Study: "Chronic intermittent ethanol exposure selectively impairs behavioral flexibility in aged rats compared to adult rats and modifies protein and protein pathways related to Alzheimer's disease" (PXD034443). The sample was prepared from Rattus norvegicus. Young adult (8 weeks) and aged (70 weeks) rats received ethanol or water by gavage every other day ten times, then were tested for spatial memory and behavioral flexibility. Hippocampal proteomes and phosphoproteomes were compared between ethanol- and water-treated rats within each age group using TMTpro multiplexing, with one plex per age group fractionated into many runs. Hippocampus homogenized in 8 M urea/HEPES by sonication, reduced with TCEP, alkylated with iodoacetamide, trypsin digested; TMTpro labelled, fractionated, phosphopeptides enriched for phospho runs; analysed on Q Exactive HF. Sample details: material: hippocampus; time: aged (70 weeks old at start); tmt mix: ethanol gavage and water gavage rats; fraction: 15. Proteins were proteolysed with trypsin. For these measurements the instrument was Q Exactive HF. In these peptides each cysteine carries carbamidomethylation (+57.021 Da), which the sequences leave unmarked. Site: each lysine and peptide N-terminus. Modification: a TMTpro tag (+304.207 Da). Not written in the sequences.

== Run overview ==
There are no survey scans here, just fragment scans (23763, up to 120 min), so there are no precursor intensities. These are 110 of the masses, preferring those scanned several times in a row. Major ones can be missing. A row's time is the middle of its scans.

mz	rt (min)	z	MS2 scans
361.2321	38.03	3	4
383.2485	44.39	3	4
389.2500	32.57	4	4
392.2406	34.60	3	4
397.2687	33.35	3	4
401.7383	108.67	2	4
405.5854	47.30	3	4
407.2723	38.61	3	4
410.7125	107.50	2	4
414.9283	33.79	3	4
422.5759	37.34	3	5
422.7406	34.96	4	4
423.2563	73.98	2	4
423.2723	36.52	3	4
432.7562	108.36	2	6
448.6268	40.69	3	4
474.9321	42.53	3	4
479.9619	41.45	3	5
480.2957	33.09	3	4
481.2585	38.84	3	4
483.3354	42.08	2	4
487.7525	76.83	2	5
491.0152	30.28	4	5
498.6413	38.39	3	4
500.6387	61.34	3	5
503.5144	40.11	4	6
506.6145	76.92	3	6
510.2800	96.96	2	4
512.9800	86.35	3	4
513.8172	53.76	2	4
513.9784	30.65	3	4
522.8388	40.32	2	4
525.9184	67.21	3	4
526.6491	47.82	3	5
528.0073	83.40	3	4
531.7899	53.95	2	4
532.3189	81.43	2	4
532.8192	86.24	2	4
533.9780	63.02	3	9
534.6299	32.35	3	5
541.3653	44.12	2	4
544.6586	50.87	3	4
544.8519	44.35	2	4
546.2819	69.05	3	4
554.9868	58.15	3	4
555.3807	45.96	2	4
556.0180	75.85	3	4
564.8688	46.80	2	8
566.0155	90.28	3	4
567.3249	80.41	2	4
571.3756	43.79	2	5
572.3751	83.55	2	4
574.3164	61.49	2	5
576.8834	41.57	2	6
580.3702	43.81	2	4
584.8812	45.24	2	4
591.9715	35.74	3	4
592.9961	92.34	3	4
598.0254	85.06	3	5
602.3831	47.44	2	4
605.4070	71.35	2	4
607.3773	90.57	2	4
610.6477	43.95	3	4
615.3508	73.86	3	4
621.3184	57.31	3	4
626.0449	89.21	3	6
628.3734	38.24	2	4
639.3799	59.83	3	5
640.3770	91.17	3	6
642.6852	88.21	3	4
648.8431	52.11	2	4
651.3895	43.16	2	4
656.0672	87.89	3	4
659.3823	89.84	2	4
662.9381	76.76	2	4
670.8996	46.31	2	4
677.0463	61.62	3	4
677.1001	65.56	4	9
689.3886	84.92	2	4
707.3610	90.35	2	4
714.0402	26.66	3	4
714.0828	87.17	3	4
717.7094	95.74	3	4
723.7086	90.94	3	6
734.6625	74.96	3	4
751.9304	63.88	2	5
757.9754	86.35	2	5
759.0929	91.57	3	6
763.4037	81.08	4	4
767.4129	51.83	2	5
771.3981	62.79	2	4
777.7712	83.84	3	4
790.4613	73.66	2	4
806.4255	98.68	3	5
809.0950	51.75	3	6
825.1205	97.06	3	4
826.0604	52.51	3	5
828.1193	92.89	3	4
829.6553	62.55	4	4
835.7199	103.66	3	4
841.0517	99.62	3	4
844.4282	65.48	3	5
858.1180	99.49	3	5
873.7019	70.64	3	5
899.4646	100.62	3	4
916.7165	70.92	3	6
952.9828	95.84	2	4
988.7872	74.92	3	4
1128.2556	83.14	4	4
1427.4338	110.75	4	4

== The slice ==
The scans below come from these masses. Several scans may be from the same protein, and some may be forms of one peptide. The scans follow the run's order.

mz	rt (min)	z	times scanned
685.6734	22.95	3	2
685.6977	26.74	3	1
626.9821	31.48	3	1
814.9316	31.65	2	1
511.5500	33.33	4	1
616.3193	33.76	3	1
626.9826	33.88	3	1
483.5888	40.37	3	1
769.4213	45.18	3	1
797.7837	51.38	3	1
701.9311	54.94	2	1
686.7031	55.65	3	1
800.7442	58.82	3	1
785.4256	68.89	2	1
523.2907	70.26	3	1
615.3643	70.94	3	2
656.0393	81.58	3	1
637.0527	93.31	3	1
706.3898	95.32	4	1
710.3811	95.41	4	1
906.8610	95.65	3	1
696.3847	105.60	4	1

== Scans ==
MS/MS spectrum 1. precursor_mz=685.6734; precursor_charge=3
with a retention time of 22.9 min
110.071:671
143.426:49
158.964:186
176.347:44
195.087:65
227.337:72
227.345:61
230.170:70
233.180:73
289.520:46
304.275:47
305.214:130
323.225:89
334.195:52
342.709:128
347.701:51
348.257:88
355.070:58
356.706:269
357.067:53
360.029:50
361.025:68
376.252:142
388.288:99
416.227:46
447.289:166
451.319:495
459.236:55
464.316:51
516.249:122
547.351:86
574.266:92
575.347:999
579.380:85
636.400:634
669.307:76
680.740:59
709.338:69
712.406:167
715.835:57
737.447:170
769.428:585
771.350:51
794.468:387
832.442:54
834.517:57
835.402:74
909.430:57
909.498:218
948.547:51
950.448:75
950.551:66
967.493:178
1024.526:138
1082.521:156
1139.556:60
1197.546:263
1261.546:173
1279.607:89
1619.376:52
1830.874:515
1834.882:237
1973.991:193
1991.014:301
Best match: no peptide assigned

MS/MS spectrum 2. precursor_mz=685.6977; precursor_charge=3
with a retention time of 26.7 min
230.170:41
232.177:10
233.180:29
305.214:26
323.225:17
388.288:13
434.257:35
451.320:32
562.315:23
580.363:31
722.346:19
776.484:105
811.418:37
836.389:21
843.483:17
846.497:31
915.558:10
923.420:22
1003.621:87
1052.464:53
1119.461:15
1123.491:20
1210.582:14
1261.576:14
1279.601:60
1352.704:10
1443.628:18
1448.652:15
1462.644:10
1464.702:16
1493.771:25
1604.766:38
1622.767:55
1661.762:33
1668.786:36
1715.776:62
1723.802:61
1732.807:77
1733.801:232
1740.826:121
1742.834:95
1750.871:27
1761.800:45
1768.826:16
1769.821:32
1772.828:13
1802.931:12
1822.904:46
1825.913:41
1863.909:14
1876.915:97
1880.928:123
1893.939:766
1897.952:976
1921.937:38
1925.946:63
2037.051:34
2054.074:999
Best match: EQCNSEARPVEK
Est. probability: 90%
Alternatives: none
Protein: Zinc finger HIT domain-containing protein 3 (LOC497975, A6HHM7)
Fragment matches: y4 = 776.48 | y6 = 1003.62 | b8 = 1279.60 | b6 = 1052.46 | b11 = 1604.77 | y11(2+) = 811.42 | b1 = 434.26 | y1 = 451.32 | y2 = 580.36 | intact tag = 305.21 | y10 = 1493.77 | b2 = 562.32 | b5 = 923.42 | b4 = 836.39 | b7 = 1123.49 | b3 = 722.35 | y5-17 = 915.56

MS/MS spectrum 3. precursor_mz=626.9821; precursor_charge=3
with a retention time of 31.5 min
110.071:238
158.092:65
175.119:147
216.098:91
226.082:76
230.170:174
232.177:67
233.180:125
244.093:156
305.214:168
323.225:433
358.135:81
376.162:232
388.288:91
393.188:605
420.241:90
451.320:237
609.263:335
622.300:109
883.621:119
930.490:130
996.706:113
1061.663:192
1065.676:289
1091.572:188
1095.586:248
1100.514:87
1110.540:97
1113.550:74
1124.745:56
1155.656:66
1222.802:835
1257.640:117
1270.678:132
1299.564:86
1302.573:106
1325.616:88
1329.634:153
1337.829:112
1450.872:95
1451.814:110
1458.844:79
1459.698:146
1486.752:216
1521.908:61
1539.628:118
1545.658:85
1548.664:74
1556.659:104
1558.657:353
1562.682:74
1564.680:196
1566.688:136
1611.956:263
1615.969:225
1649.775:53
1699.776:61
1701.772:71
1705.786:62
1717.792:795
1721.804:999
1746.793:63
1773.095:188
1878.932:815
Best match: DSDKTDTDW[Dioxidation]R
Est. probability: 90%
Alternatives: none
Protein: Eukaryotic translation initiation factor 4B (Eif4b, Q5RKG9)
Fragment matches: prec = 1878.93 | y2 = 393.19 | y4 = 609.26 | y2-17 = 376.16 | b8 = 1486.75 | intact tag = 305.21 | y1 = 175.12 | y9 = 1459.70 | b6 = 1270.68 | y7 = 1257.64 | b3 = 622.30 | b1 = 420.24 | b5 = 1155.66 | y1-17 = 158.09

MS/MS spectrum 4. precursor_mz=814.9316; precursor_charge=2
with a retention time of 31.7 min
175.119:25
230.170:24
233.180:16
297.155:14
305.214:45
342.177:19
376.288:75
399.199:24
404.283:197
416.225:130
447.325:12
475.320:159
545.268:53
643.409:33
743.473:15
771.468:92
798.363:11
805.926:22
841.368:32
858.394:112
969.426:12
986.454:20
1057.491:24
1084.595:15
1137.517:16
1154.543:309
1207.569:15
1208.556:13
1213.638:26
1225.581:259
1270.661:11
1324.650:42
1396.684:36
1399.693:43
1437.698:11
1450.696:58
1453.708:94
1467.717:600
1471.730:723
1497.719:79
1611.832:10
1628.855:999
Best match: VAPAQPSEEGPSR
Est. probability: 99%
Alternatives: none
Protein: Eukaryotic translation initiation factor 4B (Eif4b, Q5RKG9)
Fragment matches: prec = 1628.86 | y11 = 1154.54 | y12 = 1225.58 | b1 = 404.28 | b2 = 475.32 | y4 = 416.23 | y8 = 858.39 | b5 = 771.47 | a1 = 376.29 | y5 = 545.27 | intact tag = 305.21 | b4 = 643.41 | y8-17 = 841.37 | b9 = 1213.64 | y1 = 175.12 | y10 = 1057.49 | y4-17 = 399.20 | prec-18(2+) = 805.93 | y9 = 986.45 | y3-17 = 342.18 | y11-17 = 1137.52 | b8 = 1084.60 | a5 = 743.47 | y12-18 = 1207.57 | internal PAQ = 297.16 | y12-17 = 1208.56 | y9-17 = 969.43 | a2 = 447.33 | b10 = 1270.66

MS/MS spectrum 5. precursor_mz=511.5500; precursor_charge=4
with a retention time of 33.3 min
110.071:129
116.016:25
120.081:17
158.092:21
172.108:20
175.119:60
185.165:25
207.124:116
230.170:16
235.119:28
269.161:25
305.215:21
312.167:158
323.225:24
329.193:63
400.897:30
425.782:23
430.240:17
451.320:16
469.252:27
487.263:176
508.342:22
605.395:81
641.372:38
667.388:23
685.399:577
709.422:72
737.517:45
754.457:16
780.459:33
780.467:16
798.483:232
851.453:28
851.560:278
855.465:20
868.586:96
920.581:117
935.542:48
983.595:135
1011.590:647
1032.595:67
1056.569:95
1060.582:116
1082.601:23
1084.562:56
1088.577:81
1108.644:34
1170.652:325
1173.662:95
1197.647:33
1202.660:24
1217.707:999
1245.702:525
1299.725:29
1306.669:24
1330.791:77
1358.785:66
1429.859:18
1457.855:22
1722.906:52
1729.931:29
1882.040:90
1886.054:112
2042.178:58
Best match: KNCPHIVVGTPGR
Est. probability: 99%
Alternatives: none
Protein: Spliceosome RNA helicase Ddx39b (Ddx39b, Q63413)
Fragment matches: a5 = 1217.71 | b3 = 1011.59 | y7 = 685.40 | b5 = 1245.70 | b2 = 851.56 | y8 = 798.48 | y5 = 487.26 | y3-17 = 312.17 | a3 = 983.60 | imm(H) = 110.07 | internal PH-28 = 207.12 | a6 = 1330.79 | y10 = 1032.60 | b6 = 1358.79 | y3 = 329.19 | y1 = 175.12 | y9 = 935.54 | b1 = 737.52 | b4 = 1108.64 | internal PH = 235.12 | y5-18 = 469.25 | y12 = 1306.67 | y7-18 = 667.39 | b7 = 1457.86 | intact tag = 305.22 | y1-17 = 158.09 | a7 = 1429.86 | y4 = 430.24 | y8-18 = 780.47

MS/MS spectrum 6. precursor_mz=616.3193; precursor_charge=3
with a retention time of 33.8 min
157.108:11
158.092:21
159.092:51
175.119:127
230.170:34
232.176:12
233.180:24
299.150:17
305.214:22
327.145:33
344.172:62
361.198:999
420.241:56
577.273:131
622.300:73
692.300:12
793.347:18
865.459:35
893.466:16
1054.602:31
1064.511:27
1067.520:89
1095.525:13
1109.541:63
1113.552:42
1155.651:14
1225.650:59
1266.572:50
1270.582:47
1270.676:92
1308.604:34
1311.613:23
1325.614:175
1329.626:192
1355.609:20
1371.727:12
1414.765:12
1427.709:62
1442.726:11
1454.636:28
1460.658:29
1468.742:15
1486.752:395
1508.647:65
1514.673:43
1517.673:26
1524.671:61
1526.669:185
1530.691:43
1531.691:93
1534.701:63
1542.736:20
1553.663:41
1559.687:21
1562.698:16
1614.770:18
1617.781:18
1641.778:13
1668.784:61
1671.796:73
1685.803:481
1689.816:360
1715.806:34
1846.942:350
Relative to scan 3, this peptide measures about 31.99 Da lighter. The peaks in common include that scan's b1, b3, b5, b6, b8 and y1. Shifted by that mass: that scan's y2 to 361.20, y4 to 577.27, y7 to 1225.65, y9 to 1427.71.
Best match: DSDKTDTDWR
Est. probability: 99%
Alternatives: none
Protein: Eukaryotic translation initiation factor 4B (Eif4b, Q5RKG9)
Fragment matches: y2 = 361.20 | b8 = 1486.75 | prec = 1846.94 | y4 = 577.27 | y1 = 175.12 | b6 = 1270.68 | b3 = 622.30 | y2-17 = 344.17 | y9 = 1427.71 | y7 = 1225.65 | b1 = 420.24 | imm(W) = 159.09 | b4 = 1054.60 | intact tag = 305.21 | y1-17 = 158.09 | y6 = 793.35 | b8-18 = 1468.74 | b5 = 1155.65 | b7 = 1371.73 | y5 = 692.30 | y1-18 = 157.11

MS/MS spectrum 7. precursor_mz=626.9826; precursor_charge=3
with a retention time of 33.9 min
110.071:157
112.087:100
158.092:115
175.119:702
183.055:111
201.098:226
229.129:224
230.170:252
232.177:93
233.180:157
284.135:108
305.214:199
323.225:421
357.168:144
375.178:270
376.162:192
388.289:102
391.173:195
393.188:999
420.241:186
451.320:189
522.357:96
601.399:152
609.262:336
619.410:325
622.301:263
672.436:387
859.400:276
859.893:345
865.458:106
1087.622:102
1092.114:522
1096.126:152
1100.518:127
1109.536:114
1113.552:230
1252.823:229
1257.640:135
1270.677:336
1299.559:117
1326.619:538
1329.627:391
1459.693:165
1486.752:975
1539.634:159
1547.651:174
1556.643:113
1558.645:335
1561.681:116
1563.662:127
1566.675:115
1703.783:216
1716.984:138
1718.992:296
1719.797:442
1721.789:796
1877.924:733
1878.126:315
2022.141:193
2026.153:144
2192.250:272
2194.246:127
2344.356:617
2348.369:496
The same precursor as scan 3, but 2 min later. The peaks in common include scan 3's b3, b6, b8, y1, y2, y4, y7 and y9.
Best match: DSDKTDTDW[Dioxidation]R
Est. probability: 90%
Alternatives: none
Protein: Eukaryotic translation initiation factor 4B (Eif4b, Q5RKG9)
Fragment matches: y2 = 393.19 | b8 = 1486.75 | y1 = 175.12 | b6 = 1270.68 | y4 = 609.26 | y2-18 = 375.18 | b3 = 622.30 | intact tag = 305.21 | y2-17 = 376.16 | b1 = 420.24 | y9 = 1459.69 | y7 = 1257.64 | y1-17 = 158.09 | imm(R-17) = 112.09

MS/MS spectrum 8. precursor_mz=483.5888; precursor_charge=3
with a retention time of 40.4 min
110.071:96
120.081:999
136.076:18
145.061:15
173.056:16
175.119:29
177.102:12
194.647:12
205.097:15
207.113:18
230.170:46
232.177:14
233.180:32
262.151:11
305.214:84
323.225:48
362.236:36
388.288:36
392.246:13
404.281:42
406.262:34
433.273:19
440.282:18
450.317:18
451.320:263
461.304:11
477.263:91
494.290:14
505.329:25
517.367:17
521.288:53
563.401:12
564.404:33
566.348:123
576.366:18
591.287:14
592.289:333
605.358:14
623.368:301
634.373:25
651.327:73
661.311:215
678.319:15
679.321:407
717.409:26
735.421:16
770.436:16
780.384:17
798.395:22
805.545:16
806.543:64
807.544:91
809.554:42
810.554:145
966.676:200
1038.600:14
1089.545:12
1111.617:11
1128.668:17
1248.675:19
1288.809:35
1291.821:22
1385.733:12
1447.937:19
Best match: GDDSFGDK
Est. probability: 99%
Alternatives: none
Protein: Eukaryotic translation initiation factor 4B (Eif4b, Q5RKG9)
Fragment matches: imm(F) = 120.08 | b4 = 679.32 | b3 = 592.29 | y3 = 623.37 | y1 = 451.32 | b4-18 = 661.31 | y2 = 566.35 | b2 = 477.26 | intact tag = 305.21 | a4 = 651.33 | b1 = 362.24 | y4 = 770.44 | internal GD = 173.06 | internal GD-28 = 145.06 | internal FG = 205.10 | y3-18 = 605.36 | internal FG-28 = 177.10

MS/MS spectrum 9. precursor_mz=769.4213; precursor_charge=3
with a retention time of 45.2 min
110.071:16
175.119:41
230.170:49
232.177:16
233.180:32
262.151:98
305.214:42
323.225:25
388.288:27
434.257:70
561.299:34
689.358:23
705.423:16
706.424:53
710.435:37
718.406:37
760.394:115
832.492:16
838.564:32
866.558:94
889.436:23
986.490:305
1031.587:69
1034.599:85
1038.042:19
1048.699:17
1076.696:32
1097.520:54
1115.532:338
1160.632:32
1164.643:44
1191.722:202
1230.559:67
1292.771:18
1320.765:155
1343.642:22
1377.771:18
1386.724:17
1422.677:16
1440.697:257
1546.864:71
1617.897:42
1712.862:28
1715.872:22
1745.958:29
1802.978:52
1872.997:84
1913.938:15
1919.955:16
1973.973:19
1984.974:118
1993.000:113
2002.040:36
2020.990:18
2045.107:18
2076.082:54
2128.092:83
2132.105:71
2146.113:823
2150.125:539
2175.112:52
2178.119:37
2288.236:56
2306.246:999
Best match: EKPLDEPEAQGLESR
Est. probability: 99%
Alternatives: none
Protein: Death-inducer obliterator 1 (Dido1, A0A8I5ZXE0)
Fragment matches: prec = 2306.25 | y10 = 1115.53 | y9 = 986.49 | y13 = 1440.70 | b5 = 1191.72 | b6 = 1320.77 | y7 = 760.39 | y2 = 262.15 | b2 = 866.56 | y14 = 1873.00 | b8 = 1546.86 | b1 = 434.26 | y11 = 1230.56 | y10-18 = 1097.52 | b11 = 1802.98 | intact tag = 305.21 | b9 = 1617.90 | y1 = 175.12 | y5 = 561.30 | b4 = 1076.70 | a2 = 838.56 | b10 = 1745.96 | y6 = 689.36 | y8 = 889.44 | y12 = 1343.64 | a6 = 1292.77 | b13 = 2045.11 | a4 = 1048.70 | y13-18 = 1422.68

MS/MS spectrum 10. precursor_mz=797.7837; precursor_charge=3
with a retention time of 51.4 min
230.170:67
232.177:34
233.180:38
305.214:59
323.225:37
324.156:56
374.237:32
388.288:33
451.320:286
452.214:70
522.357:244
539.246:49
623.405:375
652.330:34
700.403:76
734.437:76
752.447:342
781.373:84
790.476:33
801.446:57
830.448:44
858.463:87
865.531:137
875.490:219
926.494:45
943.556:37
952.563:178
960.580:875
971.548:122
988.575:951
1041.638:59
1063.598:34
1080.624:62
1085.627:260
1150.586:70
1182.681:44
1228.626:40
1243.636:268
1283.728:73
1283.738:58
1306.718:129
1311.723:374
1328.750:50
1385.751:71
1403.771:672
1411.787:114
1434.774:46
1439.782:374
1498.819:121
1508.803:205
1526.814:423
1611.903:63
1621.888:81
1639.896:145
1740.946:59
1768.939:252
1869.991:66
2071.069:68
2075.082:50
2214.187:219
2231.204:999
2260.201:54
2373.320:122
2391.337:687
Best match: EREVGIPPEQSLETAK
Est. probability: 99%
Alternatives: none
Protein: a variant or close relative of Actin-related protein 3 (Actr3, Q4V7C7)
Fragment matches: b6 = 988.58 | a6 = 960.58 | prec = 2391.34 | y10 = 1403.77 | b11 = 1526.81 | y3 = 623.41 | b9 = 1311.72 | b10 = 1439.78 | y4 = 752.45 | y1 = 451.32 | b7 = 1085.63 | b13 = 1768.94 | y2 = 522.36 | b5 = 875.49 | b11-18 = 1508.80 | y6 = 952.56 | b12 = 1639.90 | y5 = 865.53 | y9 = 1306.72 | b6-17 = 971.55 | a11 = 1498.82 | a10 = 1411.79 | b5-17 = 858.46 | b12-18 = 1621.89 | y4-18 = 734.44 | a9 = 1283.73 | y10-18 = 1385.75 | internal PPEQ = 452.21 | b14 = 1869.99 | a12 = 1611.90 | y7 = 1080.62 | intact tag = 305.21 | a13 = 1740.95 | b4-17 = 801.45 | internal PPE = 324.16 | internal PPEQS = 539.25 | b14-18(2+) = 926.49 | b8 = 1182.68 | internal PPEQSL = 652.33 | y7-17 = 1063.60

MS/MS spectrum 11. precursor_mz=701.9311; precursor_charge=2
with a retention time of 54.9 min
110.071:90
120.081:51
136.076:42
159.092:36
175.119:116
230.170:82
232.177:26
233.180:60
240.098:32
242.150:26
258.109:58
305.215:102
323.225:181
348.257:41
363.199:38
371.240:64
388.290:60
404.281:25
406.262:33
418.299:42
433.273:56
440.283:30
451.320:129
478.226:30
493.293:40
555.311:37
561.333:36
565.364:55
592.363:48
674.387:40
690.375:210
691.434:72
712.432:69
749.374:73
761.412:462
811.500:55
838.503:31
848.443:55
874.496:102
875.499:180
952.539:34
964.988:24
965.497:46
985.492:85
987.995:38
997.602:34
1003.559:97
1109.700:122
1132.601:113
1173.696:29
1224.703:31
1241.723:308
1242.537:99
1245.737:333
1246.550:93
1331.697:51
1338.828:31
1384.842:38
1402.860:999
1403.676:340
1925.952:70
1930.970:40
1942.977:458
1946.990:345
Best match: TSVVFNK
Est. probability: 90%
Alternatives: none
Protein: DNA-directed RNA polymerase I subunit RPA12 (Polr1h, Q6MFY5)
Fragment matches: prec = 1402.86 | y1 = 451.32 | intact tag = 305.22 | b4 = 691.43 | y3 = 712.43 | y4 = 811.50 | y2 = 565.36 | imm(F) = 120.08 | b3 = 592.36 | b2 = 493.29 | b6 = 952.54 | y6 = 997.60 | b1 = 406.26 | b5 = 838.50

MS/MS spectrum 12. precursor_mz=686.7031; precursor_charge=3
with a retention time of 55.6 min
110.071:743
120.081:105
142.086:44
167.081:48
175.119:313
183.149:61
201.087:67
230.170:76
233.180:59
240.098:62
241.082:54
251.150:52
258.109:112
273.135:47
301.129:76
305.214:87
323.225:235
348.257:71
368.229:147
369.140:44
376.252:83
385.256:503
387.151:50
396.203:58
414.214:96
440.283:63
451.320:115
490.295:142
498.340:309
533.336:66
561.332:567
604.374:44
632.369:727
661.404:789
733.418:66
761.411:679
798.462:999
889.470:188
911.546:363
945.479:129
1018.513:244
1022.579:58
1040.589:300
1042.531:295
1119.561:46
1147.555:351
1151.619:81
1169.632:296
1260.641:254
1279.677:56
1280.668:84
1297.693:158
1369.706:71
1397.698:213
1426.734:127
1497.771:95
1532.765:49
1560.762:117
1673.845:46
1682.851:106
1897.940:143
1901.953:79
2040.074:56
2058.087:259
Best match: AGGAAEQEELHYIPIR
Est. probability: 99%
Alternatives: none
Protein: Serine/threonine-protein kinase Nek9 (Nek9, A0A8I6AQL7)
Fragment matches: y6 = 798.46 | y5 = 661.40 | imm(H) = 110.07 | b5 = 632.37 | b6 = 761.41 | b4 = 561.33 | y3 = 385.26 | y7 = 911.55 | b9 = 1147.56 | y1 = 175.12 | y4 = 498.34 | y8 = 1040.59 | y9 = 1169.63 | prec = 2058.09 | b10 = 1260.64 | b8 = 1018.51 | b11 = 1397.70 | b7 = 889.47 | y10 = 1297.69 | y3-17 = 368.23 | b3 = 490.30 | y11 = 1426.73 | b12 = 1560.76 | internal EQ = 258.11 | y15 = 1682.85 | internal LHY = 414.21 | y12 = 1497.77 | intact tag = 305.21 | y10-17 = 1280.67 | b1 = 376.25 | y9-18 = 1151.62 | internal HY = 301.13 | a1 = 348.26 | a11 = 1369.71 | internal AE = 201.09 | a4 = 533.34 | a6 = 733.42 | internal EQ-18 = 240.10 | y8-18 = 1022.58 | y10-18 = 1279.68 | internal LH = 251.15 | internal EQE = 387.15 | a12 = 1532.77 | internal HY-28 = 273.14 | b13 = 1673.85 | a9 = 1119.56 | a5 = 604.37 | internal EQE-18 = 369.14

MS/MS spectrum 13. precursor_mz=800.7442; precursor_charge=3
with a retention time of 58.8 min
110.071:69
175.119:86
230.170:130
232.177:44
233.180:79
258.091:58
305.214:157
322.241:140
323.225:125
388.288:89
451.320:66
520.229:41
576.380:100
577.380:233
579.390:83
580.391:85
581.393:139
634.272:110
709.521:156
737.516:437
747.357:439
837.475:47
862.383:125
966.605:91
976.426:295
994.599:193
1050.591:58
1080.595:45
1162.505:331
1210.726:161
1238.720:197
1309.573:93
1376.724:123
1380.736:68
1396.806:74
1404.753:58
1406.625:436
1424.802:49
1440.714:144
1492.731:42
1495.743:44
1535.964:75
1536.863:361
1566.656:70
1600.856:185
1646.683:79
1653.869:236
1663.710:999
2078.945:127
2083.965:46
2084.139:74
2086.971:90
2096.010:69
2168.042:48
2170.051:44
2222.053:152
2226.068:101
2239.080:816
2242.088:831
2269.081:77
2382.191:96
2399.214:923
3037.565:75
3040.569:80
Best match: KPCPFWNDINQCGR
Est. probability: 99%
Alternatives: none
Protein: ERO1-like protein alpha (Ero1a, Q8R4A1)
Fragment matches: y13 = 1663.71 | y6 = 747.36 | b1 = 737.52 | y11 = 1406.63 | y9 = 1162.51 | y8 = 976.43 | b8 = 1653.87 | b5 = 1238.72 | b3 = 994.60 | a5 = 1210.73 | intact tag = 305.21 | a1 = 709.52 | y7 = 862.38 | y5 = 634.27 | y10 = 1309.57 | a3 = 966.61 | y1 = 175.12 | y13-17 = 1646.68 | a6 = 1396.81 | y12 = 1566.66 | internal PC = 258.09 | b6 = 1424.80 | y4 = 520.23

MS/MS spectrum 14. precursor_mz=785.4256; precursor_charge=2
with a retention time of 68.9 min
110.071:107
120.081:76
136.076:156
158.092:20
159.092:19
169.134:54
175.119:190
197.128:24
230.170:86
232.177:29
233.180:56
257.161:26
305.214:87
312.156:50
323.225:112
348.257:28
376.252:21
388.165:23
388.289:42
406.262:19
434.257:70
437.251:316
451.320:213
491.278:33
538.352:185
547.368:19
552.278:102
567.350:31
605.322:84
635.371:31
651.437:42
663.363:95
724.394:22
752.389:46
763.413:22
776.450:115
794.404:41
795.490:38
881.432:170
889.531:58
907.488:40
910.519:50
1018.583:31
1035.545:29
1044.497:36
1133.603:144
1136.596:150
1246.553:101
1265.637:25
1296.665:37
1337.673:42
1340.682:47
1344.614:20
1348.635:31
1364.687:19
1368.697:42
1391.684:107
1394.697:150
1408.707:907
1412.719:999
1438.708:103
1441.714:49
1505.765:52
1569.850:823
Best match: ETQLLEDYVR
Est. probability: 99%
Alternatives: none
Protein: Endoplasmic reticulum mannosyl-oligosaccharide 1,2-alpha-mannosidase (Man1b1, B2GUY0)
Fragment matches: prec = 1569.85 | y3 = 437.25 | y1 = 175.12 | imm(Y) = 136.08 | y9 = 1136.60 | b7 = 1133.60 | b4 = 776.45 | y4 = 552.28 | b3 = 663.36 | intact tag = 305.21 | b1 = 434.26 | b5 = 889.53 | y6 = 794.40 | y7 = 907.49 | b8 = 1296.67 | b6 = 1018.58 | a3 = 635.37 | y8 = 1035.55 | y2-17 = 257.16 | y1-17 = 158.09 | a1 = 406.26
Probably co-isolated: ADNFEYSDPVDGSISK (3+), giving y1 = 451.32 | b2 = 491.28 | y2 = 538.35 | b3 = 605.32 | y3 = 651.44 | b4 = 752.39 | y5 = 795.49 | b5 = 881.43 | y6 = 910.52 | b6 = 1044.50 | b8 = 1246.55

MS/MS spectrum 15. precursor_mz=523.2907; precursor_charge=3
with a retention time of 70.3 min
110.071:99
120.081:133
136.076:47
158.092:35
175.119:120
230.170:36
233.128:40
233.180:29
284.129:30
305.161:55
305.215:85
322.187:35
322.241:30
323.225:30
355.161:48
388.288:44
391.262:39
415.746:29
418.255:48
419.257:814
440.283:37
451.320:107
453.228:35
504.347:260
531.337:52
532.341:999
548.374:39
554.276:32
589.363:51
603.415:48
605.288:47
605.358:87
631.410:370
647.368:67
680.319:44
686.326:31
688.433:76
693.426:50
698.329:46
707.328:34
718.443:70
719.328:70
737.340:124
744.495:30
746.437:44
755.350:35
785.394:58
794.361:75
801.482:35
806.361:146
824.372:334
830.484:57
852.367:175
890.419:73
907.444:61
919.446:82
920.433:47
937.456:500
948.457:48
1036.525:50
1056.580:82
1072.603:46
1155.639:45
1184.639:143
Best match: NIVLSGGS[Dehydrated]TMFR
Est. probability: 75%
Alternatives: NIVLS[Dehydrated]GGSTMFR (10%); NIVLSGGST[Dehydrated]MFR (5%)
Protein: Actin-related protein 3 (Actr3, Q4V7C7)
Fragment matches under the best match: b2 = 532.34 | b1 = 419.26 | y9 = 937.46 | b3 = 631.41 | y8 = 824.37 | a2 = 504.35 | y8-18 = 806.36 | imm(F) = 120.08 | y7 = 737.34 | y1 = 175.12 | intact tag = 305.22 | y9-18 = 919.45 | y7-18 = 719.33 | y2-17 = 305.16 | y10 = 1036.53 | a3 = 603.42 | y5-18 = 605.29 | y9-17 = 920.43 | y6 = 680.32 | a1 = 391.26 | y2 = 322.19 | y3 = 453.23 | y1-17 = 158.09 | y4 = 554.28 | b4 = 744.50

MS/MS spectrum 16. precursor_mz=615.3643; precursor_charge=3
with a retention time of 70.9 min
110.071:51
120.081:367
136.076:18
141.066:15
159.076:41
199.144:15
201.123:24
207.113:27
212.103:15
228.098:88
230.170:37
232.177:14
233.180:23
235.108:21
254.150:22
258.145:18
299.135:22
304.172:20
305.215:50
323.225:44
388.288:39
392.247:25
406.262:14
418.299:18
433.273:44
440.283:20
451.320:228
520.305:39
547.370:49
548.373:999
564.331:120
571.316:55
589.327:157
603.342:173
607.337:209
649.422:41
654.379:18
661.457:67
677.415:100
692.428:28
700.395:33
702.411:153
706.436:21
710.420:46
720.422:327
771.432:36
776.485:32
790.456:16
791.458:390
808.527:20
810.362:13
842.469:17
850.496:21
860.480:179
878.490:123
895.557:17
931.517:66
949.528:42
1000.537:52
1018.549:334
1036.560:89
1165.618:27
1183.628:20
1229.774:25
Best match: QSSLASASFLPK
Est. probability: 99%
Alternatives: none
Protein: WD repeat domain phosphoinositide-interacting protein 3 (Wdr45b, Q2MCP5)
Fragment matches: y2 = 548.37 | b5 = 791.46 | imm(F) = 120.08 | b8-18 = 1018.55 | b4 = 720.42 | y1 = 451.32 | b3 = 607.34 | b6-18 = 860.48 | b3-18 = 589.33 | b4-18 = 702.41 | b6 = 878.49 | b8 = 1036.56 | y3 = 661.46 | b7-18 = 931.52 | intact tag = 305.22 | b1 = 433.27 | b7 = 949.53 | internal AS = 159.08 | b2 = 520.31 | a4 = 692.43 | b9-18 = 1165.62 | internal SF-28 = 207.11 | internal SL = 201.12 | a6 = 850.50 | internal SF = 235.11 | b9 = 1183.63 | y4 = 808.53 | y10-17(2+) = 654.38 | y5 = 895.56 | internal AS-18 = 141.07

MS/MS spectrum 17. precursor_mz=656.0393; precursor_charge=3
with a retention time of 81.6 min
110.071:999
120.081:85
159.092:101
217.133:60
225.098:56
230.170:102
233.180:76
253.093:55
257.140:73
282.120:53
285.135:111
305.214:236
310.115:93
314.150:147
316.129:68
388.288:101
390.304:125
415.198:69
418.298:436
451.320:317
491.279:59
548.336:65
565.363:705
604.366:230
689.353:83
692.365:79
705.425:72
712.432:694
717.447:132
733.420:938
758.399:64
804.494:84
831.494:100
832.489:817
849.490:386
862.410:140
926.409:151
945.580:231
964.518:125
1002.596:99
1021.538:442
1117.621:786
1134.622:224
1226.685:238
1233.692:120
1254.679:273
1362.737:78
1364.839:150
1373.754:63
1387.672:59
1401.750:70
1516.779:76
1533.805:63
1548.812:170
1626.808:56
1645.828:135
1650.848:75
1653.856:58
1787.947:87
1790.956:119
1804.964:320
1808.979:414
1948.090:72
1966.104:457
Best match: IWEVIGDHFNK
Est. probability: 99%
Alternatives: none
Protein: Brefeldin A-inhibited guanine nucleotide-exchange protein 1 (Arfgef1, D4A631)
Fragment matches: imm(H) = 110.07 | b3 = 733.42 | b4 = 832.49 | b7 = 1117.62 | y2 = 565.36 | y3 = 712.43 | prec = 1966.10 | y6 = 1021.54 | b1 = 418.30 | y4 = 849.49 | y1 = 451.32 | b8 = 1254.68 | a8 = 1226.69 | intact tag = 305.21 | b5 = 945.58 | y7 = 1134.62 | y10 = 1548.81 | a1 = 390.30 | y5 = 964.52 | y8 = 1233.69 | internal HF = 285.14 | imm(W) = 159.09 | b6 = 1002.60 | internal GDH = 310.12 | imm(F) = 120.08 | a4 = 804.49 | y9 = 1362.74 | internal HF-28 = 257.14 | a3 = 705.43 | b9 = 1401.75 | internal WEV = 415.20 | internal WE = 316.13 | y2-17 = 548.34 | b10(2+) = 758.40 | a9 = 1373.75 | internal DH-28 = 225.10 | internal DH = 253.09

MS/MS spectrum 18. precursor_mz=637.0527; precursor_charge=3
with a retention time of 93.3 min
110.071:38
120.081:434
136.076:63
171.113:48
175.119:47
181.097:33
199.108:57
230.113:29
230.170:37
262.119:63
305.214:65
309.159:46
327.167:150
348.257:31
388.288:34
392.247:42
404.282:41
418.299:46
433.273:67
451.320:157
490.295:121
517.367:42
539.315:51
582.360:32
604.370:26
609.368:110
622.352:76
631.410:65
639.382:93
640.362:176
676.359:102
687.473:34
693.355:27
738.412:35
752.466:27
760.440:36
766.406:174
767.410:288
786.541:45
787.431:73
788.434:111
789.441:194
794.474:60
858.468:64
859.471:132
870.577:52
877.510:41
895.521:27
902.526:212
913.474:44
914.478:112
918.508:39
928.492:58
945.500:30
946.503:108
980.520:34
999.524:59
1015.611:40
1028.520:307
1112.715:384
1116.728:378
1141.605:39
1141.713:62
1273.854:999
Best match: QQDLLIAALGMK
Est. probability: 99%
Alternatives: none
Protein: N-chimaerin (Chn1, P30337)
Fragment matches: b5 = 902.53 | b4 = 789.44 | y1 = 451.32 | b3 = 676.36 | y3 = 639.38 | y3-17 = 622.35 | b1 = 433.27 | intact tag = 305.21 | y6-17 = 877.51 | b6 = 1015.61 | y2 = 582.36 | y4 = 752.47

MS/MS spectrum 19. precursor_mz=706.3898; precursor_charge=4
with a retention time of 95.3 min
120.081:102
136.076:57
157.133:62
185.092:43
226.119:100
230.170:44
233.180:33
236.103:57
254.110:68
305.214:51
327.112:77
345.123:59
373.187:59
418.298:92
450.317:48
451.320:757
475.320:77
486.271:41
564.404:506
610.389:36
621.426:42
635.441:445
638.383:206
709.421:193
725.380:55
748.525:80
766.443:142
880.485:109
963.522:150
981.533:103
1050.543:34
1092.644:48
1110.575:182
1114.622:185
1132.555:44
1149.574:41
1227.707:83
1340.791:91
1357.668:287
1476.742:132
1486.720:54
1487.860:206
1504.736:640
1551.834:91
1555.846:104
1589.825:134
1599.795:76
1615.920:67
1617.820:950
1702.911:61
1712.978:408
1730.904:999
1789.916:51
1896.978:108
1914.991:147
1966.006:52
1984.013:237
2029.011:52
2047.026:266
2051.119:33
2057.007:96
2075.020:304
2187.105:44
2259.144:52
Best match: unknown

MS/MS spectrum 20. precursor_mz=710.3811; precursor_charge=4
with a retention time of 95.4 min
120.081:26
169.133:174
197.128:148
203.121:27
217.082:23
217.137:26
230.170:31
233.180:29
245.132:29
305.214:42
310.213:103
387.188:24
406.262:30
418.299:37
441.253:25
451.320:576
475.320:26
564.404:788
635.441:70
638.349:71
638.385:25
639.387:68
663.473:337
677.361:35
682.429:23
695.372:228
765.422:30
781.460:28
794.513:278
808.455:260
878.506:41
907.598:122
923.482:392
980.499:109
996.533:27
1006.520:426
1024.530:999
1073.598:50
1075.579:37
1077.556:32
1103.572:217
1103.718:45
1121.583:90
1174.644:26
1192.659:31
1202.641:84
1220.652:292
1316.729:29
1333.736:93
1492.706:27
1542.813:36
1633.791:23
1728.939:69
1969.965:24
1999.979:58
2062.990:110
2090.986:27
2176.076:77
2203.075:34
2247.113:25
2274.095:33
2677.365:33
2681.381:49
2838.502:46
Best match: LGYAGNTEPQFIIPSCIAIK + a calcium ion in place of two protons (+37.947 Da) (site open)
Est. probability: 40%
Alternatives: none
Protein: Actin-related protein 3 (Actr3, Q4V7C7), if the peptide is right
Fragment matches: y2 = 564.40 | y1 = 451.32 | a16 = 2062.99 | y3 = 635.44 | prec = 2838.50 | intact tag = 305.21 | b1 = 418.30 | b16 = 2090.99 | imm(F) = 120.08 | b2 = 475.32 | b3 = 638.39 | b12 = 1633.79

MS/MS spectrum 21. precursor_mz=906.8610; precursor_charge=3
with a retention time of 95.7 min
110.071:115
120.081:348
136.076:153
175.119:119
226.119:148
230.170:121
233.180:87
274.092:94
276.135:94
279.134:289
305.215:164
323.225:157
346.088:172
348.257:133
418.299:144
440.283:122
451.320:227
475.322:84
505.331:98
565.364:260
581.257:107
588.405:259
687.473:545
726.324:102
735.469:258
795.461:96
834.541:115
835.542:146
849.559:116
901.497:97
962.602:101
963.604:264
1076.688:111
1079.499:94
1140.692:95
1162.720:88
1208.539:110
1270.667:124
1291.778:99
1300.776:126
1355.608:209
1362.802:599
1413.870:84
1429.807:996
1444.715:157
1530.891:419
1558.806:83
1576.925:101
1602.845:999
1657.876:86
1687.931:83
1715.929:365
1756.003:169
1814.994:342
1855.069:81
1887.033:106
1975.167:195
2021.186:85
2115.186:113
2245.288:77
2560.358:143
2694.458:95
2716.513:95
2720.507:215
Best match: IGIVFQISQPPEQELGINK
Est. probability: 99%
Alternatives: none
Protein: Brefeldin A-inhibited guanine nucleotide-exchange protein 1 (Arfgef1, D4A631)
Fragment matches: b4 = 687.47 | imm(F) = 120.08 | y2 = 565.36 | b3 = 588.41 | y4 = 735.47 | y1 = 451.32 | intact tag = 305.22 | b1 = 418.30 | b5 = 834.54 | internal PPEQE = 581.26 | b6 = 962.60 | b8 = 1162.72 | b2 = 475.32

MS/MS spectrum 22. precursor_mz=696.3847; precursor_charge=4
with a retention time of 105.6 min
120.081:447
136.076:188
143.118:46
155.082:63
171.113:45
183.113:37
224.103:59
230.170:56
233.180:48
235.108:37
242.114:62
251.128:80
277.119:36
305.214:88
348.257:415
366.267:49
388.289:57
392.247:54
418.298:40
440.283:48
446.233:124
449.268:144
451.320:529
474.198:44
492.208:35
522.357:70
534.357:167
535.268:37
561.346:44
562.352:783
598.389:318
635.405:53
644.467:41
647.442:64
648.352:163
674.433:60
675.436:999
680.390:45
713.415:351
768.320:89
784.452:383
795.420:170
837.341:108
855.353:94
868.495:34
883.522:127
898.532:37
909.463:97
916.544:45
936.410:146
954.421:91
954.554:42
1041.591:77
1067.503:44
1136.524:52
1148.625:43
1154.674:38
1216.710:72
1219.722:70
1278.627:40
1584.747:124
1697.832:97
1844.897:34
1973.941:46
Best match: SGIIPGSYSFESVLSAVADFK
Est. probability: 99%
Alternatives: none
Protein: E3 ubiquitin-protein ligase (Ubr3, D4A7F0)
Fragment matches: b4 = 675.44 | b3 = 562.35 | y1 = 451.32 | imm(F) = 120.08 | y4 = 784.45 | y3 = 713.42 | y2 = 598.39 | imm(Y) = 136.08 | a3 = 534.36 | b2 = 449.27 | y5 = 883.52 | intact tag = 305.21 | y7 = 1041.59 | a4 = 647.44 | internal PG = 155.08 | internal PGS = 242.11 | internal PGS-18 = 224.10 | b1 = 392.25 | internal GI-28 = 143.12 | internal GI = 171.11 | b7 = 916.54 | b9-18 = 1148.63 | y6 = 954.55 | y8 = 1154.67 | internal SF = 235.11 | b7-18 = 898.53 | internal FE = 277.12 | internal PGSYS = 492.21

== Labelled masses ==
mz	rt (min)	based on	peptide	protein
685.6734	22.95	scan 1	unlabelled	-
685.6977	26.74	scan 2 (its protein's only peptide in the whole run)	EQCNSEARPVEK	Zinc finger HIT domain-containing protein 3 (A6HHM7) (rests on one peptide)
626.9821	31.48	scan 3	DSDKTDTDW[Dioxidation]R	Eif4b
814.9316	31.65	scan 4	VAPAQPSEEGPSR	Eif4b
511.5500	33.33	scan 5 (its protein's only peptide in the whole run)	KNCPHIVVGTPGR	Ddx39b (rests on one peptide)
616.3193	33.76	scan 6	DSDKTDTDWR	Eif4b
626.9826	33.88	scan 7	DSDKTDTDW[Dioxidation]R	Eif4b
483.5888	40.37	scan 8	GDDSFGDK	Eif4b
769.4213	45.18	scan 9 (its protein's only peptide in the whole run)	EKPLDEPEAQGLESR	Dido1 (rests on one peptide)
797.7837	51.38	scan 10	EREVGIPPEQSLETAK	a variant or close relative of Actr3
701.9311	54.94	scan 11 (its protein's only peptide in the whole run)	TSVVFNK	Polr1h (rests on one peptide)
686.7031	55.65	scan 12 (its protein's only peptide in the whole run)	AGGAAEQEELHYIPIR	Nek9 (rests on one peptide)
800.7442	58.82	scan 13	KPCPFWNDINQCGR	Ero1a
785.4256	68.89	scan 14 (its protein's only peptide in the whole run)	ETQLLEDYVR	Man1b1 (rests on one peptide)
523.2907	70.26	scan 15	NIVLSGGS[Dehydrated]TMFR (site uncertain)	Actr3
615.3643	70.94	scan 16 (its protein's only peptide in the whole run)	QSSLASASFLPK	Wdr45b (rests on one peptide)
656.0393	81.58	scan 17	IWEVIGDHFNK	Arfgef1
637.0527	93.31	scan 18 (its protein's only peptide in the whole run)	QQDLLIAALGMK	Chn1 (rests on one peptide)
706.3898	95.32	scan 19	unlabelled	-
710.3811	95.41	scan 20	LGYAGNTEPQFIIPSCIAIK with a calcium ion in place of two protons (+37.947 Da); the site is not settled (only a guess)	Actr3, if the peptide is right
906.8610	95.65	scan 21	IGIVFQISQPPEQELGINK	Arfgef1
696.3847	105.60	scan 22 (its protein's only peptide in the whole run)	SGIIPGSYSFESVLSAVADFK	Ubr3 (rests on one peptide)

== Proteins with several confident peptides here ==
- Scans 3, 4, 6, 7 and 8: 3 peptides of Eukaryotic translation initiation factor 4B (Eif4b, Q5RKG9). These scans cover residues 191-200, 216-223 and 512-524 of its 611 residues.
- Scans 10 and 15: 2 peptides of Actin-related protein 3 (Actr3, Q4V7C7) or of its close relatives. Scan 20 may belong here too.
- Scans 17 and 21: 2 peptides of Brefeldin A-inhibited guanine nucleotide-exchange protein 1 (Arfgef1, D4A631). These scans cover residues 1184-1194 and 1827-1845 of its 1846 residues.